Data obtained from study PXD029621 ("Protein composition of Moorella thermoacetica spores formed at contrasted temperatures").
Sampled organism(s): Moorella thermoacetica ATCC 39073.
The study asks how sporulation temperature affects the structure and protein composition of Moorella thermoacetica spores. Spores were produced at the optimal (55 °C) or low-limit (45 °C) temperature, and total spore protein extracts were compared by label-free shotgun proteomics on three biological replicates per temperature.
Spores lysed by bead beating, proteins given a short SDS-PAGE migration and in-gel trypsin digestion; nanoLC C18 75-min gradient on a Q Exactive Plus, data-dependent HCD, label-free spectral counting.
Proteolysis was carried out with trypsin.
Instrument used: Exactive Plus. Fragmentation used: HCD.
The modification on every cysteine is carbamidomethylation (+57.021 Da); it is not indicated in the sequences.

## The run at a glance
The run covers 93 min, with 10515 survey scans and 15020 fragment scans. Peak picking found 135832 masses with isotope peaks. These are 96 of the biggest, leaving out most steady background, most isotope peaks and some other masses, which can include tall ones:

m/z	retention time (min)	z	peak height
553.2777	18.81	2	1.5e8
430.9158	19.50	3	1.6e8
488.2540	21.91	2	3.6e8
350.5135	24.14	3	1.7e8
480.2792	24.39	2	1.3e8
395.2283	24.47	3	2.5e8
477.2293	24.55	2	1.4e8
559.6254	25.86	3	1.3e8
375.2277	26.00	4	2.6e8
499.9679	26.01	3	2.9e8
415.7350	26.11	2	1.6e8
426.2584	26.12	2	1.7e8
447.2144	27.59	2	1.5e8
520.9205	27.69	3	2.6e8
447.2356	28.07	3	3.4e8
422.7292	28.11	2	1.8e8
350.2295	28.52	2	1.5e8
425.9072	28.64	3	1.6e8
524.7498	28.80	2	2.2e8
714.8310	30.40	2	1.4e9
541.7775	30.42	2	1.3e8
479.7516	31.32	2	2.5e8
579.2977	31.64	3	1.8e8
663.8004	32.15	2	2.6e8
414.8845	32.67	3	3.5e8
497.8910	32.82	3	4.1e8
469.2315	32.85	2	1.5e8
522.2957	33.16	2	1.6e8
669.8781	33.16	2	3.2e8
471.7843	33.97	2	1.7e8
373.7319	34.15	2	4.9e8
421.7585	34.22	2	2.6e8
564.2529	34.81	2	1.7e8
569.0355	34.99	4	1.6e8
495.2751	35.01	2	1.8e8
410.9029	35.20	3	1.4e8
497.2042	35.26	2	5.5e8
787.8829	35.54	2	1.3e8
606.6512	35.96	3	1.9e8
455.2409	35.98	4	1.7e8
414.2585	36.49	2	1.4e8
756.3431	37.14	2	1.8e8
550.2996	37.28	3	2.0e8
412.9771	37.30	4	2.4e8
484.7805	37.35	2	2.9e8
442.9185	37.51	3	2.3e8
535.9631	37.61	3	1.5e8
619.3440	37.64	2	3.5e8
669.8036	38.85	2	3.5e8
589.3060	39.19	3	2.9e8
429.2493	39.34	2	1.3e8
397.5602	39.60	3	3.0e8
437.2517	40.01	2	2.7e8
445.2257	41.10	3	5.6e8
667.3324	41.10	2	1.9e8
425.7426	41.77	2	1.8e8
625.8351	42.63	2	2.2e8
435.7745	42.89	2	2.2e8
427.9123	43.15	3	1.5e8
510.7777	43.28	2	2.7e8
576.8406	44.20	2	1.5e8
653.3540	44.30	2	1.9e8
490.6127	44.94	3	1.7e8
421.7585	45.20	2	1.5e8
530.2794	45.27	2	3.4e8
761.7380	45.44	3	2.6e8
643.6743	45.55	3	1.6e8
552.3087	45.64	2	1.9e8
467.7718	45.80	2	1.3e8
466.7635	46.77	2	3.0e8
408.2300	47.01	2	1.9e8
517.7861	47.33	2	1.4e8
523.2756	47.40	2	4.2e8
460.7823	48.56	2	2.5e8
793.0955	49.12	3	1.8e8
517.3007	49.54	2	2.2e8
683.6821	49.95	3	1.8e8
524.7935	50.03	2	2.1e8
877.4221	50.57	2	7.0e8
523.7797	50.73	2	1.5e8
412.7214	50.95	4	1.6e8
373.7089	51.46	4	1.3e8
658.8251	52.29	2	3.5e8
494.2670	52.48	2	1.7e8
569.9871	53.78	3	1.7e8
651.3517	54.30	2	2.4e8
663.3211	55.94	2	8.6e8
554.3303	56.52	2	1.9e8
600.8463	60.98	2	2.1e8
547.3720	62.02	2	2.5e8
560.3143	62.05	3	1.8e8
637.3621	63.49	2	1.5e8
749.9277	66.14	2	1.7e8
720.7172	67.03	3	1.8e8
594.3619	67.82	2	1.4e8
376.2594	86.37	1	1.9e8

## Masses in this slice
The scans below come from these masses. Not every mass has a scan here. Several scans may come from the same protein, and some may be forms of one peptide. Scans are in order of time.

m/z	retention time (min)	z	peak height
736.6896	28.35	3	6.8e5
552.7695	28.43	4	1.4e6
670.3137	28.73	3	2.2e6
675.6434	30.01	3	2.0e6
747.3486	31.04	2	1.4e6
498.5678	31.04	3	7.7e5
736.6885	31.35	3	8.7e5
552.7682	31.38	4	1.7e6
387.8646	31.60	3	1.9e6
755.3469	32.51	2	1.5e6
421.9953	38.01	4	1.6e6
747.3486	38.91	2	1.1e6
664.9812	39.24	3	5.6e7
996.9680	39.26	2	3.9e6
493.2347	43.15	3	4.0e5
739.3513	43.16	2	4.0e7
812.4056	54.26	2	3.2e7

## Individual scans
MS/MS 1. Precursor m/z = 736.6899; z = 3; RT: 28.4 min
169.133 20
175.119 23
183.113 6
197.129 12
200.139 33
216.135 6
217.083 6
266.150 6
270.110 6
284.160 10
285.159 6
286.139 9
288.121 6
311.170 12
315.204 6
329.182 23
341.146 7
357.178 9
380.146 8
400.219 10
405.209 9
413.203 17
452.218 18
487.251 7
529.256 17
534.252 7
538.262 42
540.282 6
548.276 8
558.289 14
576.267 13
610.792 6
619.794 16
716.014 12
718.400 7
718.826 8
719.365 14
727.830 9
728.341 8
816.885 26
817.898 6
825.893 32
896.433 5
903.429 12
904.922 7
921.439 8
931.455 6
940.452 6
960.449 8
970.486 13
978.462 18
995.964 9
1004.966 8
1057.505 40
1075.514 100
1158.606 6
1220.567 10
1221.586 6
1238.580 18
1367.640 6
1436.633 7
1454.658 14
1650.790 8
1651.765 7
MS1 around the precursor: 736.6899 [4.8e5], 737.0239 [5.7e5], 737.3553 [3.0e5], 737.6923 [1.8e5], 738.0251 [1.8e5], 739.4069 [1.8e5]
Peak assignments:
| m/z | ion |
|---|---|
| 169.133 | internal PV-CO |
| 175.119 | y1 |
| 183.113 | b2-NH3 |
| 197.129 | internal PV |
| 200.139 | b2 |
| 217.083 | internal SE |
| 266.150 | internal PVS-H2O |
| 270.110 | internal EAS-H2O |
| 284.160 | internal PVS |
| 288.121 | internal EAS |
| 311.170 | b3-H2O |
| 329.182 | b3 |
| 380.146 | internal SEY |
| 400.219 | b4 |
| 405.209 | y3 |
| 413.203 | internal PVSE |
| 452.218 | y7-H2O++ |
| 487.251 | b5 |
| 529.256 | y9-H2O++ |
| 534.252 | y4 |
| 538.262 | y9++ |
| 540.282 | b6-H2O |
| 558.289 | b6 |
| 576.267 | internal PVSEY |
| 610.792 | y10-H2O++ |
| 619.794 | y10++ |
| 718.826 | y12-H2O++ |
| 719.365 | y6 |
| 727.830 | y12++ |
| 816.885 | y14-H2O++ |
| 825.893 | y14++ |
| 903.429 | y7-H2O |
| 904.922 | y16++ |
| 921.439 | y7 |
| 940.452 | y17++ |
| 960.449 | y8-H2O |
| 970.486 | b10 |
| 978.462 | y8 |
| 995.964 | y18-H2O++ |
| 1004.966 | y18++ |
| 1057.505 | y9-H2O |
| 1075.514 | y9 |
| 1220.567 | y10-H2O |
| 1238.580 | y10 |
| 1436.633 | y12-H2O |
| 1454.658 | y12 |
Candidates:
  AKEASAPVSEYPGW[Oxidation]GKETER	probable, 90%

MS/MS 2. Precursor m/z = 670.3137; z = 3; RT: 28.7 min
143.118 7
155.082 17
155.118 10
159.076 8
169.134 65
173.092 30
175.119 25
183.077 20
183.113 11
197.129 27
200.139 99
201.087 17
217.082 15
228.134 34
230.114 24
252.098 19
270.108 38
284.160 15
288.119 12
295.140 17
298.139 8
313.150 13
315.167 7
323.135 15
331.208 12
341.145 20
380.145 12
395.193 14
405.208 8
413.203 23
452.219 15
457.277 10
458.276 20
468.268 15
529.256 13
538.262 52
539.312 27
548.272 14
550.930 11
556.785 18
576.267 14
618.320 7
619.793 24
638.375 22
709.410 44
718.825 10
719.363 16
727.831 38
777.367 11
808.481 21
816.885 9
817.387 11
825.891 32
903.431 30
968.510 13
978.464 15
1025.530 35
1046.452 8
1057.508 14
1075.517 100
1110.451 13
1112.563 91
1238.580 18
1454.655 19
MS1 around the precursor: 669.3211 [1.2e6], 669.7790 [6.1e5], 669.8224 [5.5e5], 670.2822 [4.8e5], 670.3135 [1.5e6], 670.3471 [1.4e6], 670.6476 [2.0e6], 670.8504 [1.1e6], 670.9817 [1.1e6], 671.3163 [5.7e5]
Compared with scan 1, the neutral mass is about 199.13 Da lighter. Recurring here: scan 1's y8, y9, y9++, y10, y10++, y12, y12++ and y14++. Shifted by that mass: that scan's b4 to 201.087 (b2 here), b5 to 288.119 (b3 here).
Peak assignments:
| m/z | ion |
|---|---|
| 155.082 | internal PG |
| 159.076 | internal AS |
| 169.134 | internal PV-CO |
| 173.092 | a2 |
| 175.119 | y1 |
| 183.077 | b2-H2O |
| 197.129 | internal PV |
| 201.087 | b2 |
| 217.082 | internal SE |
| 230.114 | internal ASA |
| 270.108 | b3-H2O |
| 284.160 | internal PVS |
| 288.119 | b3 |
| 315.167 | internal GKE |
| 341.145 | b4-H2O |
| 380.145 | internal SEY |
| 405.208 | y3 |
| 413.203 | internal PVSE |
| 452.219 | y7-H2O++ |
| 529.256 | y9-H2O++ |
| 538.262 | y9++ |
| 576.267 | internal PVSEY |
| 619.793 | y10++ |
| 718.825 | y12-H2O++ |
| 719.363 | y6 |
| 727.831 | y12++ |
| 777.367 | y13++ |
| 816.885 | y14-H2O++ |
| 817.387 | y14-H2O++ 13C |
| 825.891 | y14++ |
| 903.431 | y7-H2O |
| 978.464 | y8 |
| 1057.508 | y9-H2O |
| 1075.517 | y9 |
| 1238.580 | y10 |
| 1454.655 | y12 |
Candidates:
  EASAPVSEYPGW[Oxidation]GKETER	favoured, 70%

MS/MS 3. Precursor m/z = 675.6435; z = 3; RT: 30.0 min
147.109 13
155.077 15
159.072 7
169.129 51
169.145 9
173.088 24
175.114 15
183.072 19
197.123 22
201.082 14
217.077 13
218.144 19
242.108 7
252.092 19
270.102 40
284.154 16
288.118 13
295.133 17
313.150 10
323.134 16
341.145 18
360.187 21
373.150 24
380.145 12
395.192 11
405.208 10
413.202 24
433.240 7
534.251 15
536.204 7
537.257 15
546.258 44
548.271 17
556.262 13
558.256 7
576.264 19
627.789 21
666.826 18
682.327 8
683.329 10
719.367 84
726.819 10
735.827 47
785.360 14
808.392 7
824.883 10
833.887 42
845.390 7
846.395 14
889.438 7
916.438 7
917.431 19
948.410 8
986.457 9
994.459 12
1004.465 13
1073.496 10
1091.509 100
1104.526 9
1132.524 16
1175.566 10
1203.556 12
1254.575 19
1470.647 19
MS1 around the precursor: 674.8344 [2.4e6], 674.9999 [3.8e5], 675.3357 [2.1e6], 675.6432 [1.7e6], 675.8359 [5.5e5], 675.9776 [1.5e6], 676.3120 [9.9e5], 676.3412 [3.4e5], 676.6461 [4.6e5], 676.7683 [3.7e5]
Against scan 1, this peptide measures about 183.14 Da lighter. Shared peaks include scan 1's y3, y4 and y6.
Peak assignments:
| m/z | ion |
|---|---|
| 288.118 | b3 |
| 341.145 | b4-H2O |
| 360.187 | y6++ |
| 373.150 | internal PGW[Dioxidation] |
| 380.145 | internal SEY |
| 405.208 | y3 |
| 413.202 | internal PVSE |
| 534.251 | y4 |
| 546.258 | y9++ |
| 576.264 | internal PVSEY |
| 627.789 | y10++ |
| 719.367 | y6 |
| 726.819 | y12-H2O++ |
| 735.827 | y12++ |
| 785.360 | y13++ |
| 824.883 | y14-H2O++ |
| 833.887 | y14++ |
| 994.459 | y8 |
| 1073.496 | y9-H2O |
| 1091.509 | y9 |
| 1254.575 | y10 |
| 1470.647 | y12 |
Candidates:
  EASAPVSEYPGW[Dioxidation]GKETER	probable, 90%

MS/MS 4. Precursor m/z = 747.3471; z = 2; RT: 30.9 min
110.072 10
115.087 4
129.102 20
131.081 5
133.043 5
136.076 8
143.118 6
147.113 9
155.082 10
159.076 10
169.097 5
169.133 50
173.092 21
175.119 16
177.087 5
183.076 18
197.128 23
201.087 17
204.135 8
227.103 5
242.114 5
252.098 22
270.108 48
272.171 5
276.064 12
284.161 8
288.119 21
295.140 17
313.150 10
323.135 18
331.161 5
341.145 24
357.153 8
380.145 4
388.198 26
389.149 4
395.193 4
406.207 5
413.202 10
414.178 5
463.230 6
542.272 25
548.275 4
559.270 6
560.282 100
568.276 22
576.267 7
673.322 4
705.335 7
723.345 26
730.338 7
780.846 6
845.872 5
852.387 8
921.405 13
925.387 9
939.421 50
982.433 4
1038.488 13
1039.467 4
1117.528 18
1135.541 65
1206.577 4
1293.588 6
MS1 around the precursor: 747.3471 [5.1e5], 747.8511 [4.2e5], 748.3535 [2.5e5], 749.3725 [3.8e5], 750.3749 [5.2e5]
Relative to scan 3, the neutral mass is about 531.23 Da lighter. The peaks in common include that scan's b3. Moved by the same mass, divided by the ion's charge: that scan's y8 to 463.230 (y4 here), y9 to 560.282 (y5 here), y10 to 723.345 (y6 here), y12 to 939.421 (y8 here), y14++ to 568.276 (y10++ here).
Peak assignments:
| m/z | ion |
|---|---|
| 129.102 | y1-H2O |
| 131.081 | internal AS-CO |
| 136.076 | immonium Y |
| 147.113 | y1 |
| 155.082 | internal PG |
| 159.076 | internal AS |
| 169.097 | internal AP |
| 169.133 | internal PV-CO |
| 173.092 | a2 |
| 183.076 | b2-H2O |
| 197.128 | internal PV |
| 201.087 | b2 |
| 204.135 | y2 |
| 270.108 | b3-H2O |
| 284.161 | internal PVS |
| 288.119 | b3 |
| 341.145 | b4-H2O |
| 357.153 | internal PGW[Oxidation] |
| 380.145 | internal SEY |
| 388.198 | y3-H2O |
| 406.207 | y3 |
| 413.202 | internal PVSE |
| 414.178 | internal PGW[Oxidation]G |
| 463.230 | y4 |
| 559.270 | y10-H2O++ |
| 560.282 | y5 |
| 568.276 | y10++ |
| 576.267 | internal PVSEY |
| 673.322 | internal PVSEYP |
| 723.345 | y6 |
| 852.387 | y7 |
| 921.405 | y8-H2O |
| 939.421 | y8 |
| 1038.488 | y9 |
| 1117.528 | y10-H2O |
| 1135.541 | y10 |
| 1206.577 | y11 |
Candidates:
  EASAPVSEYPGW[Oxidation]GK	probable, 90%

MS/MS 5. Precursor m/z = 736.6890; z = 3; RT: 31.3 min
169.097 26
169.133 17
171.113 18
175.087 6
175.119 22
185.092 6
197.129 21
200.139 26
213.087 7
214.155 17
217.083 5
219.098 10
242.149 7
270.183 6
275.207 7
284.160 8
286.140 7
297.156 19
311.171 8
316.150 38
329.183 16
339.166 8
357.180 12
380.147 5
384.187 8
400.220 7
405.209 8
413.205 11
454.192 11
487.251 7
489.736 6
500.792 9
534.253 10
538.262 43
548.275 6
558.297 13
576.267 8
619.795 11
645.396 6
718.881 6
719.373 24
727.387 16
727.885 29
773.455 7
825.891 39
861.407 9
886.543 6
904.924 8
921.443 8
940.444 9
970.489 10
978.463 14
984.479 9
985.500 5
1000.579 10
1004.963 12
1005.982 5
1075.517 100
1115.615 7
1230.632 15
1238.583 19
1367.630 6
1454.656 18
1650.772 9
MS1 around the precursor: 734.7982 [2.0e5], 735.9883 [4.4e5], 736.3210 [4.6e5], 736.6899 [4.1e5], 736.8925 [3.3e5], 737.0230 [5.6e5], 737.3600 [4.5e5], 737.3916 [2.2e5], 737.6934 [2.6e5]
Same precursor as scan 1, but 3 min later. Recurring here: scan 1's y9++, y10, y10++, y12, y14++, y16++, y17++ and y18++.
Peak assignments:
| m/z | ion |
|---|---|
| 169.097 | internal AP |
| 169.133 | internal PV-CO |
| 175.119 | y1 |
| 197.129 | internal PV |
| 200.139 | b2 |
| 217.083 | internal SE |
| 284.160 | internal PVS |
| 311.171 | b3-H2O |
| 316.150 | internal VSE |
| 329.183 | b3 |
| 380.147 | internal SEY |
| 400.220 | b4 |
| 405.209 | y3 |
| 413.205 | internal PVSE |
| 487.251 | b5 |
| 489.736 | y8++ |
| 534.253 | y4 |
| 538.262 | y9++ |
| 576.267 | internal PVSEY |
| 619.795 | y10++ |
| 719.373 | y6 |
| 825.891 | y14++ |
| 861.407 | y15++ |
| 904.924 | y16++ |
| 921.443 | y7 |
| 940.444 | y17++ |
| 970.489 | b10 |
| 978.463 | y8 |
| 1004.963 | y18++ |
| 1075.517 | y9 |
| 1238.583 | y10 |
| 1367.630 | y11 |
| 1454.656 | y12 |
| 1650.772 | y14 |
Candidates:
  AKEASAPVSEYPGW[Oxidation]GKETER	probable, 90%

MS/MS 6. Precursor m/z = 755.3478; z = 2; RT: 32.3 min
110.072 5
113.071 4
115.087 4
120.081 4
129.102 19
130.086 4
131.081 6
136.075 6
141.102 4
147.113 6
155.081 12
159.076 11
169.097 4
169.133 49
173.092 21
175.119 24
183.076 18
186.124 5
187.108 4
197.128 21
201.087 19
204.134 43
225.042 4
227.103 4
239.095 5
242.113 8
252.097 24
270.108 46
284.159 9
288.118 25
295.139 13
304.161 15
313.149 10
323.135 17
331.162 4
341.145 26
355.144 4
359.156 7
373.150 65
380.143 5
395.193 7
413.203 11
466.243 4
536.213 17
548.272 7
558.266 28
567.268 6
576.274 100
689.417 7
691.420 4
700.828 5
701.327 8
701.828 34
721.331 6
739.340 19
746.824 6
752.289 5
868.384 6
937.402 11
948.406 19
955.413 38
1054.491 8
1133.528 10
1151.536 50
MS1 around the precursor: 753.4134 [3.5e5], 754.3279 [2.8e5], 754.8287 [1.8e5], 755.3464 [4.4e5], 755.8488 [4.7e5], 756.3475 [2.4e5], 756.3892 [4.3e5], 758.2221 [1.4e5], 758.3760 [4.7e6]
Relative to scan 3, this peptide measures about 515.23 Da lighter. Recurring here: scan 3's b3. Moved by the same mass: scan 3's y6 to 204.134 (y2 here), y9 to 576.274 (y5 here), y10 to 739.340 (y6 here), y12 to 955.413 (y8 here).
Peak assignments:
| m/z | ion |
|---|---|
| 129.102 | y1-H2O |
| 130.086 | y1-NH3 |
| 131.081 | internal AS-CO |
| 136.075 | immonium Y |
| 141.102 | internal AP-CO |
| 147.113 | y1 |
| 155.081 | internal PG |
| 159.076 | internal AS |
| 169.097 | internal AP |
| 169.133 | internal PV-CO |
| 173.092 | a2 |
| 183.076 | b2-H2O |
| 186.124 | y2-H2O |
| 187.108 | y2-NH3 |
| 197.128 | internal PV |
| 201.087 | b2 |
| 204.134 | y2 |
| 270.108 | b3-H2O |
| 284.159 | internal PVS |
| 288.118 | b3 |
| 331.162 | a4 |
| 341.145 | b4-H2O |
| 359.156 | b4 |
| 373.150 | internal PGW[Dioxidation] |
| 380.143 | internal SEY |
| 413.203 | internal PVSE |
| 536.213 | internal YPGW[Dioxidation] |
| 567.268 | y10-H2O++ |
| 576.274 | y5 |
| 739.340 | y6 |
| 868.384 | y7 |
| 937.402 | y8-H2O |
| 955.413 | y8 |
| 1054.491 | y9 |
| 1133.528 | y10-H2O |
| 1151.536 | y10 |
Candidates:
  EASAPVSEYPGW[Dioxidation]GK	probable, 85%

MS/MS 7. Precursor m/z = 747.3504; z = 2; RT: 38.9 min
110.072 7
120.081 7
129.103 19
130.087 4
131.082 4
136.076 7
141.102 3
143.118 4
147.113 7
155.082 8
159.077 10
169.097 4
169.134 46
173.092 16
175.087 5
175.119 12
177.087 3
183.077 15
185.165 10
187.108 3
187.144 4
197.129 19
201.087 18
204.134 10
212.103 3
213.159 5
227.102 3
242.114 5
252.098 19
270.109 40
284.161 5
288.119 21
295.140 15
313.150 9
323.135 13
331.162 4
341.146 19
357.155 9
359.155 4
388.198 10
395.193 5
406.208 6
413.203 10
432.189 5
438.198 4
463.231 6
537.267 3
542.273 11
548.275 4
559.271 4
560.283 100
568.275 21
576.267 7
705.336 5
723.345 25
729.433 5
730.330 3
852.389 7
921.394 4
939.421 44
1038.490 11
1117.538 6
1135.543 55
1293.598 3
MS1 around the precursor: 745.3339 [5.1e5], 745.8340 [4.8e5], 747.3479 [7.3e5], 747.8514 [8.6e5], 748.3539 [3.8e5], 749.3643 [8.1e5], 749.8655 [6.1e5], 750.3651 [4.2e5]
Same precursor as scan 4, but 8 min later. The peaks in common include scan 4's y4, y5, y6, y7, y8, y9, y10 and y10++.
Peak assignments:
| m/z | ion |
|---|---|
| 129.103 | y1-H2O |
| 130.087 | y1-NH3 |
| 131.082 | internal AS-CO |
| 136.076 | immonium Y |
| 141.102 | internal AP-CO |
| 147.113 | y1 |
| 155.082 | internal PG |
| 159.077 | internal AS |
| 169.097 | internal AP |
| 169.134 | internal PV-CO |
| 173.092 | a2 |
| 183.077 | b2-H2O |
| 187.108 | y2-NH3 |
| 197.129 | internal PV |
| 201.087 | b2 |
| 204.134 | y2 |
| 270.109 | b3-H2O |
| 284.161 | internal PVS |
| 288.119 | b3 |
| 331.162 | a4 |
| 341.146 | b4-H2O |
| 357.155 | internal PGW[Oxidation] |
| 359.155 | b4 |
| 388.198 | y3-H2O |
| 406.208 | y3 |
| 413.203 | internal PVSE |
| 438.198 | b5-H2O |
| 463.231 | y4 |
| 537.267 | b6-H2O |
| 559.271 | y10-H2O++ |
| 560.283 | y5 |
| 568.275 | y10++ |
| 576.267 | internal PVSEY |
| 723.345 | y6 |
| 852.389 | y7 |
| 939.421 | y8 |
| 1038.490 | y9 |
| 1117.538 | y10-H2O |
| 1135.543 | y10 |
Candidates:
  EASAPVSEYPGW[Oxidation]GK	probable, 90%

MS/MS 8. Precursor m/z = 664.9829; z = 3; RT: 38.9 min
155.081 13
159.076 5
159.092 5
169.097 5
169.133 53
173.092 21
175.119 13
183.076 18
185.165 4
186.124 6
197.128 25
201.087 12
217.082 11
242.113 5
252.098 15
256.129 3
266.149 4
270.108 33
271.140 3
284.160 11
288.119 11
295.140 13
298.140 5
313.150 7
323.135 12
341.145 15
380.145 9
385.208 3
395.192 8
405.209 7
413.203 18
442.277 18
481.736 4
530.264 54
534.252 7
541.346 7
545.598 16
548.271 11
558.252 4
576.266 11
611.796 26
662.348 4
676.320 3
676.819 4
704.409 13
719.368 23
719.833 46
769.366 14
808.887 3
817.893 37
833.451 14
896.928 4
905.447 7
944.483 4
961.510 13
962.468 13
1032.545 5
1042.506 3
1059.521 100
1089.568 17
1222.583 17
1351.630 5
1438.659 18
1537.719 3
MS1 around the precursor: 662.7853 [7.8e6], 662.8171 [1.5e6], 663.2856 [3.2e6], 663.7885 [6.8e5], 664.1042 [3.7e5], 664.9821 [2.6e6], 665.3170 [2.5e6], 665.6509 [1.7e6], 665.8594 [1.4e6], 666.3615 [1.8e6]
Compared with scan 3, the neutral mass is about 31.98 Da lighter. Shared peaks include scan 3's b3, y3, y4 and y6. Shifted by that mass, divided by the ion's charge: scan 3's y8 to 962.468, y9 to 1059.521, y9++ to 530.264, y10 to 1222.583, y10++ to 611.796.
Peak assignments:
| m/z | ion |
|---|---|
| 155.081 | internal PG |
| 159.076 | internal AS |
| 159.092 | immonium W |
| 169.097 | internal AP |
| 169.133 | internal PV-CO |
| 173.092 | a2 |
| 175.119 | y1 |
| 183.076 | b2-H2O |
| 186.124 | internal GK |
| 197.128 | internal PV |
| 201.087 | b2 |
| 217.082 | internal SE |
| 256.129 | internal SAP |
| 266.149 | internal PVS-H2O |
| 270.108 | b3-H2O |
| 284.160 | internal PVS |
| 288.119 | b3 |
| 341.145 | b4-H2O |
| 380.145 | internal SEY |
| 405.209 | y3 |
| 413.203 | internal PVSE |
| 481.736 | y8++ |
| 530.264 | y9++ |
| 534.252 | y4 |
| 576.266 | internal PVSEY |
| 611.796 | y10++ |
| 662.348 | y5 |
| 676.320 | y11++ |
| 676.819 | y11++ 13C |
| 719.368 | y6 |
| 719.833 | y12++ |
| 769.366 | y13++ |
| 808.887 | y14-H2O++ |
| 817.893 | y14++ |
| 896.928 | y16++ |
| 905.447 | y7 |
| 962.468 | y8 |
| 1059.521 | y9 |
| 1222.583 | y10 |
| 1351.630 | y11 |
| 1438.659 | y12 |
| 1537.719 | y13 |
Candidates:
  EASAPVSEYPGWGKETER	secure, 99%
Probably mixed in: AAVGAQEYVPVAR (2+, m/z 665.86): y4 442.277, y5 541.346, y6 704.409, y7 833.451, y8 961.510, y9 1032.545, y10 1089.568

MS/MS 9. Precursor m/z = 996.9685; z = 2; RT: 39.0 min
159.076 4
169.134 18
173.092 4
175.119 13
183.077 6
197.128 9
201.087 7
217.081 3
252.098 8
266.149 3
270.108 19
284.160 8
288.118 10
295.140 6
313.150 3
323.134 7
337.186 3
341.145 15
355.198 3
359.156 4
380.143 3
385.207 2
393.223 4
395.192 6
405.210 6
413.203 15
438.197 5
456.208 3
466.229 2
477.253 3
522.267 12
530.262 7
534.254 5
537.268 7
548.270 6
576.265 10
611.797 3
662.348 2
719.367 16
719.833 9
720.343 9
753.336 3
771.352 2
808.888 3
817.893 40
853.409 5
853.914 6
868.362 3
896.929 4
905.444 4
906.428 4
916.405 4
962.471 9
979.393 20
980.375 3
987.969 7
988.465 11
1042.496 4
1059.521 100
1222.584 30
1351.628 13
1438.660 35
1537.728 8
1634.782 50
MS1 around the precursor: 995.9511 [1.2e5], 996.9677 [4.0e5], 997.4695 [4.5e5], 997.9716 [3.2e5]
The same neutral mass as scan 8, in a different charge state and at about the same time. Recurring here: that scan's y10, y10++, y11, y12, y12++, y13, y14++ and y16++.
Peak assignments:
| m/z | ion |
|---|---|
| 159.076 | internal AS |
| 169.134 | internal PV-CO |
| 173.092 | a2 |
| 175.119 | y1 |
| 183.077 | b2-H2O |
| 197.128 | internal PV |
| 201.087 | b2 |
| 217.081 | internal SE |
| 266.149 | internal PVS-H2O |
| 270.108 | b3-H2O |
| 284.160 | internal PVS |
| 288.118 | b3 |
| 341.145 | b4-H2O |
| 355.198 | internal SAPV |
| 359.156 | b4 |
| 380.143 | internal SEY |
| 405.210 | y3 |
| 413.203 | internal PVSE |
| 438.197 | b5-H2O |
| 456.208 | b5 |
| 530.262 | y9++ |
| 534.254 | y4 |
| 537.268 | b6-H2O |
| 576.265 | internal PVSEY |
| 611.797 | y10++ |
| 662.348 | y5 |
| 719.367 | y6 |
| 719.833 | y12++ |
| 753.336 | b8-H2O |
| 771.352 | b8 |
| 808.888 | y14-H2O++ |
| 817.893 | y14++ |
| 853.409 | y15++ |
| 853.914 | y15++ 13C |
| 896.929 | y16++ |
| 905.444 | y7 |
| 916.405 | b9-H2O |
| 962.471 | y8 |
| 987.969 | prec-H2O++ |
| 988.465 | prec-NH3++ |
| 1042.496 | y9-NH3 |
| 1059.521 | y9 |
| 1222.584 | y10 |
| 1351.628 | y11 |
| 1438.660 | y12 |
| 1537.728 | y13 |
| 1634.782 | y14 |
Candidates:
  EASAPVSEYPGWGKETER	secure, 99%

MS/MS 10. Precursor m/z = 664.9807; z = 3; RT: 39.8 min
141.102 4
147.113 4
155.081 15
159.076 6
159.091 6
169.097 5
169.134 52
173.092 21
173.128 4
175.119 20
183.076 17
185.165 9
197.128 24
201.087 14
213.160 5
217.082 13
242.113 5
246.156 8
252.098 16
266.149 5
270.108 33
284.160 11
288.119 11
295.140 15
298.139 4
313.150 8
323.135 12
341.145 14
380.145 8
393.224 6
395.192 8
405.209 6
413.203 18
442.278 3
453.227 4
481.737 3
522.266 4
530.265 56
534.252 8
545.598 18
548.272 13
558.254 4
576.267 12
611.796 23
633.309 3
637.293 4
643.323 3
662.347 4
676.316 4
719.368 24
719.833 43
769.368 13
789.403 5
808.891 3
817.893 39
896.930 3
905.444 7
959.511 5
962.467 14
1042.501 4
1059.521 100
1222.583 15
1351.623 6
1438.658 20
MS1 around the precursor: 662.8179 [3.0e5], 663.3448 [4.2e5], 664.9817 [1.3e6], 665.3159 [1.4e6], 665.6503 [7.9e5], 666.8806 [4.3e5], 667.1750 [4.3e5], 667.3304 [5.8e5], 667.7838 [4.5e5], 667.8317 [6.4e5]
The same neutral mass as scan 9, at another charge. The peaks in common include scan 9's y9++, y10, y10++, y11, y12, y12++, y14++ and y16++.
Peak assignments:
| m/z | ion |
|---|---|
| 141.102 | internal AP-CO |
| 155.081 | internal PG |
| 159.076 | internal AS |
| 159.091 | immonium W |
| 169.097 | internal AP |
| 169.134 | internal PV-CO |
| 173.092 | a2 |
| 175.119 | y1 |
| 183.076 | b2-H2O |
| 197.128 | internal PV |
| 201.087 | b2 |
| 217.082 | internal SE |
| 266.149 | internal PVS-H2O |
| 270.108 | b3-H2O |
| 284.160 | internal PVS |
| 288.119 | b3 |
| 341.145 | b4-H2O |
| 380.145 | internal SEY |
| 405.209 | y3 |
| 413.203 | internal PVSE |
| 453.227 | y7++ |
| 481.737 | y8++ |
| 530.265 | y9++ |
| 534.252 | y4 |
| 576.267 | internal PVSEY |
| 611.796 | y10++ |
| 662.347 | y5 |
| 676.316 | y11++ |
| 719.368 | y6 |
| 719.833 | y12++ |
| 769.368 | y13++ |
| 808.891 | y14-H2O++ |
| 817.893 | y14++ |
| 896.930 | y16++ |
| 905.444 | y7 |
| 962.467 | y8 |
| 1042.501 | y9-NH3 |
| 1059.521 | y9 |
| 1222.583 | y10 |
| 1351.623 | y11 |
| 1438.658 | y12 |
Candidates:
  EASAPVSEYPGWGKETER	secure, 99%

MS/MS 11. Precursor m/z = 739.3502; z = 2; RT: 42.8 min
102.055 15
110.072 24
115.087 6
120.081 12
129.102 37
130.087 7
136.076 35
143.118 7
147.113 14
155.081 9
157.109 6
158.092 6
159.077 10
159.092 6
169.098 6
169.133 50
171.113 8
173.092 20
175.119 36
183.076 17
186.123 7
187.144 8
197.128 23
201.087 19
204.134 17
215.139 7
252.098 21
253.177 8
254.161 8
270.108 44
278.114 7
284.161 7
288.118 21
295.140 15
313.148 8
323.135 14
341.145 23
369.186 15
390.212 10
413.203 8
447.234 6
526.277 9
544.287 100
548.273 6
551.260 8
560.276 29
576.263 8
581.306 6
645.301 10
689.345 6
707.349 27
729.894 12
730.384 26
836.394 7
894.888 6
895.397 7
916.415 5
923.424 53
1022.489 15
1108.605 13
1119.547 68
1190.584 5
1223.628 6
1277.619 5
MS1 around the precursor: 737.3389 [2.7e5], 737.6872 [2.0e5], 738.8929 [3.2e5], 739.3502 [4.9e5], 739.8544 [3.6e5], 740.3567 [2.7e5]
Relative to scan 4, this peptide measures about 15.99 Da lighter. Shared peaks include scan 4's b2, b3, y1 and y2. Shifted by that mass: scan 4's y3 to 390.212, y4 to 447.234, y5 to 544.287, y6 to 707.349, y7 to 836.394.
Peak assignments:
| m/z | ion |
|---|---|
| 102.055 | a1 |
| 129.102 | y1-H2O |
| 130.087 | y1-NH3 |
| 136.076 | immonium Y |
| 147.113 | y1 |
| 155.081 | internal PG |
| 159.077 | internal AS |
| 159.092 | immonium W |
| 169.098 | internal AP |
| 169.133 | internal PV-CO |
| 173.092 | a2 |
| 183.076 | b2-H2O |
| 186.123 | y2-H2O |
| 197.128 | internal PV |
| 201.087 | b2 |
| 204.134 | y2 |
| 270.108 | b3-H2O |
| 284.161 | internal PVS |
| 288.118 | b3 |
| 341.145 | b4-H2O |
| 390.212 | y3 |
| 413.203 | internal PVSE |
| 447.234 | y4 |
| 544.287 | y5 |
| 560.276 | y10++ |
| 576.263 | internal PVSEY |
| 707.349 | y6 |
| 836.394 | y7 |
| 923.424 | y8 |
| 1022.489 | y9 |
| 1119.547 | y10 |
| 1190.584 | y11 |
| 1277.619 | y12 |
Candidates:
  EASAPVSEYPGWGK	secure, 99%

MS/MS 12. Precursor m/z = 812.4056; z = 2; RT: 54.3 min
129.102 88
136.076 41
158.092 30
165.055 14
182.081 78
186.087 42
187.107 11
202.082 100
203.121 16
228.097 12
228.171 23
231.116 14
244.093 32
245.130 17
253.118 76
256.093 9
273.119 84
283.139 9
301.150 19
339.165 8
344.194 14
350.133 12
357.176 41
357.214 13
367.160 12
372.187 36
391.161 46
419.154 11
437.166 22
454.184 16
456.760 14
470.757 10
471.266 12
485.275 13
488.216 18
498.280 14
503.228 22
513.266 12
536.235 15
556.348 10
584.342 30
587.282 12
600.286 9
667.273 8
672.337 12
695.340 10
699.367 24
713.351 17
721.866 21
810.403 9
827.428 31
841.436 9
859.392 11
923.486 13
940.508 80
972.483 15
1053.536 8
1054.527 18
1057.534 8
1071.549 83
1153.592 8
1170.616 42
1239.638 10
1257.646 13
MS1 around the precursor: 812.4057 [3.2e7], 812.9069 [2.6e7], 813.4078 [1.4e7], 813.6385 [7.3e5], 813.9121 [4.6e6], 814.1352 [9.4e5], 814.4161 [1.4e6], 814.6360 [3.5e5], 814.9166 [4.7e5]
Peak assignments:
| m/z | ion |
|---|---|
| 136.076 | immonium Y |
| 158.092 | internal NA-CO |
| 182.081 | y1 |
| 186.087 | internal NA |
| 187.107 | internal VS |
| 202.082 | internal SN |
| 203.121 | internal MV-CO |
| 228.171 | b2 |
| 231.116 | internal MV |
| 244.093 | internal EN |
| 245.130 | internal LM |
| 253.118 | y2 |
| 273.119 | internal SNA |
| 283.139 | internal VSN-H2O |
| 301.150 | internal VSN |
| 339.165 | internal ENI-H2O |
| 350.133 | y3-NH3 |
| 357.176 | internal ENI |
| 357.214 | b3 |
| 367.160 | y3 |
| 372.187 | internal KEN |
| 437.166 | y4-NH3 |
| 470.757 | b8++ |
| 485.275 | internal KENI |
| 488.216 | internal DQLM |
| 536.235 | y5-NH3 |
| 556.348 | a5 |
| 584.342 | b5 |
| 667.273 | y6-NH3 |
| 699.367 | b6 |
| 713.351 | b13-NH3++ |
| 721.866 | b13++ |
| 810.403 | b7-NH3 |
| 827.428 | b7 |
| 923.486 | b8-NH3 |
| 940.508 | b8 |
| 1053.536 | b9-H2O |
| 1054.527 | b9-NH3 |
| 1071.549 | b9 |
| 1153.592 | b10-NH3 |
| 1170.616 | b10 |
| 1239.638 | b11-H2O |
| 1257.646 | b11 |
Candidates:
  VKENIDQLMVSNAY	probable, 95%

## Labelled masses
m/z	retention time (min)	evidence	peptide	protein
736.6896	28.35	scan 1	AKEASAPVSEYPGW[Oxidation]GKETER	acsD
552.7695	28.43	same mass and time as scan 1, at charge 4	AKEASAPVSEYPGW[Oxidation]GKETER	acsD
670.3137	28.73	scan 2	EASAPVSEYPGW[Oxidation]GKETER (uncertain)	acsD, if the peptide is right
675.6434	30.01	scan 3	EASAPVSEYPGW[Dioxidation]GKETER	acsD
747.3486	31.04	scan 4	EASAPVSEYPGW[Oxidation]GK	acsD
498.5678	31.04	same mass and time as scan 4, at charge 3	EASAPVSEYPGW[Oxidation]GK	acsD
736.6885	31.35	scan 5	AKEASAPVSEYPGW[Oxidation]GKETER	acsD
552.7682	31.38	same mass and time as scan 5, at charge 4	AKEASAPVSEYPGW[Oxidation]GKETER	acsD
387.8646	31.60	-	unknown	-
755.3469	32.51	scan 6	EASAPVSEYPGW[Dioxidation]GK	acsD
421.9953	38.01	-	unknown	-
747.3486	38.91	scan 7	EASAPVSEYPGW[Oxidation]GK	acsD
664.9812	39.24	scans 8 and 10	EASAPVSEYPGWGKETER	acsD
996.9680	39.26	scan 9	EASAPVSEYPGWGKETER	acsD
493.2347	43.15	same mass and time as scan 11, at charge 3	EASAPVSEYPGWGK	acsD
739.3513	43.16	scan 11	EASAPVSEYPGWGK	acsD
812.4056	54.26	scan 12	VKENIDQLMVSNAY	acsD

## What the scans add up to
- Scans 1, 3, 4, 5, 6, 7, 8, 9, 10, 11 and 12: 4 peptides of Corrinoid/iron-sulfur protein small subunit (acsD, Q07341). These scans cover residues 260-279 and 310-323 of its 323 residues. Scan 2 may belong here too.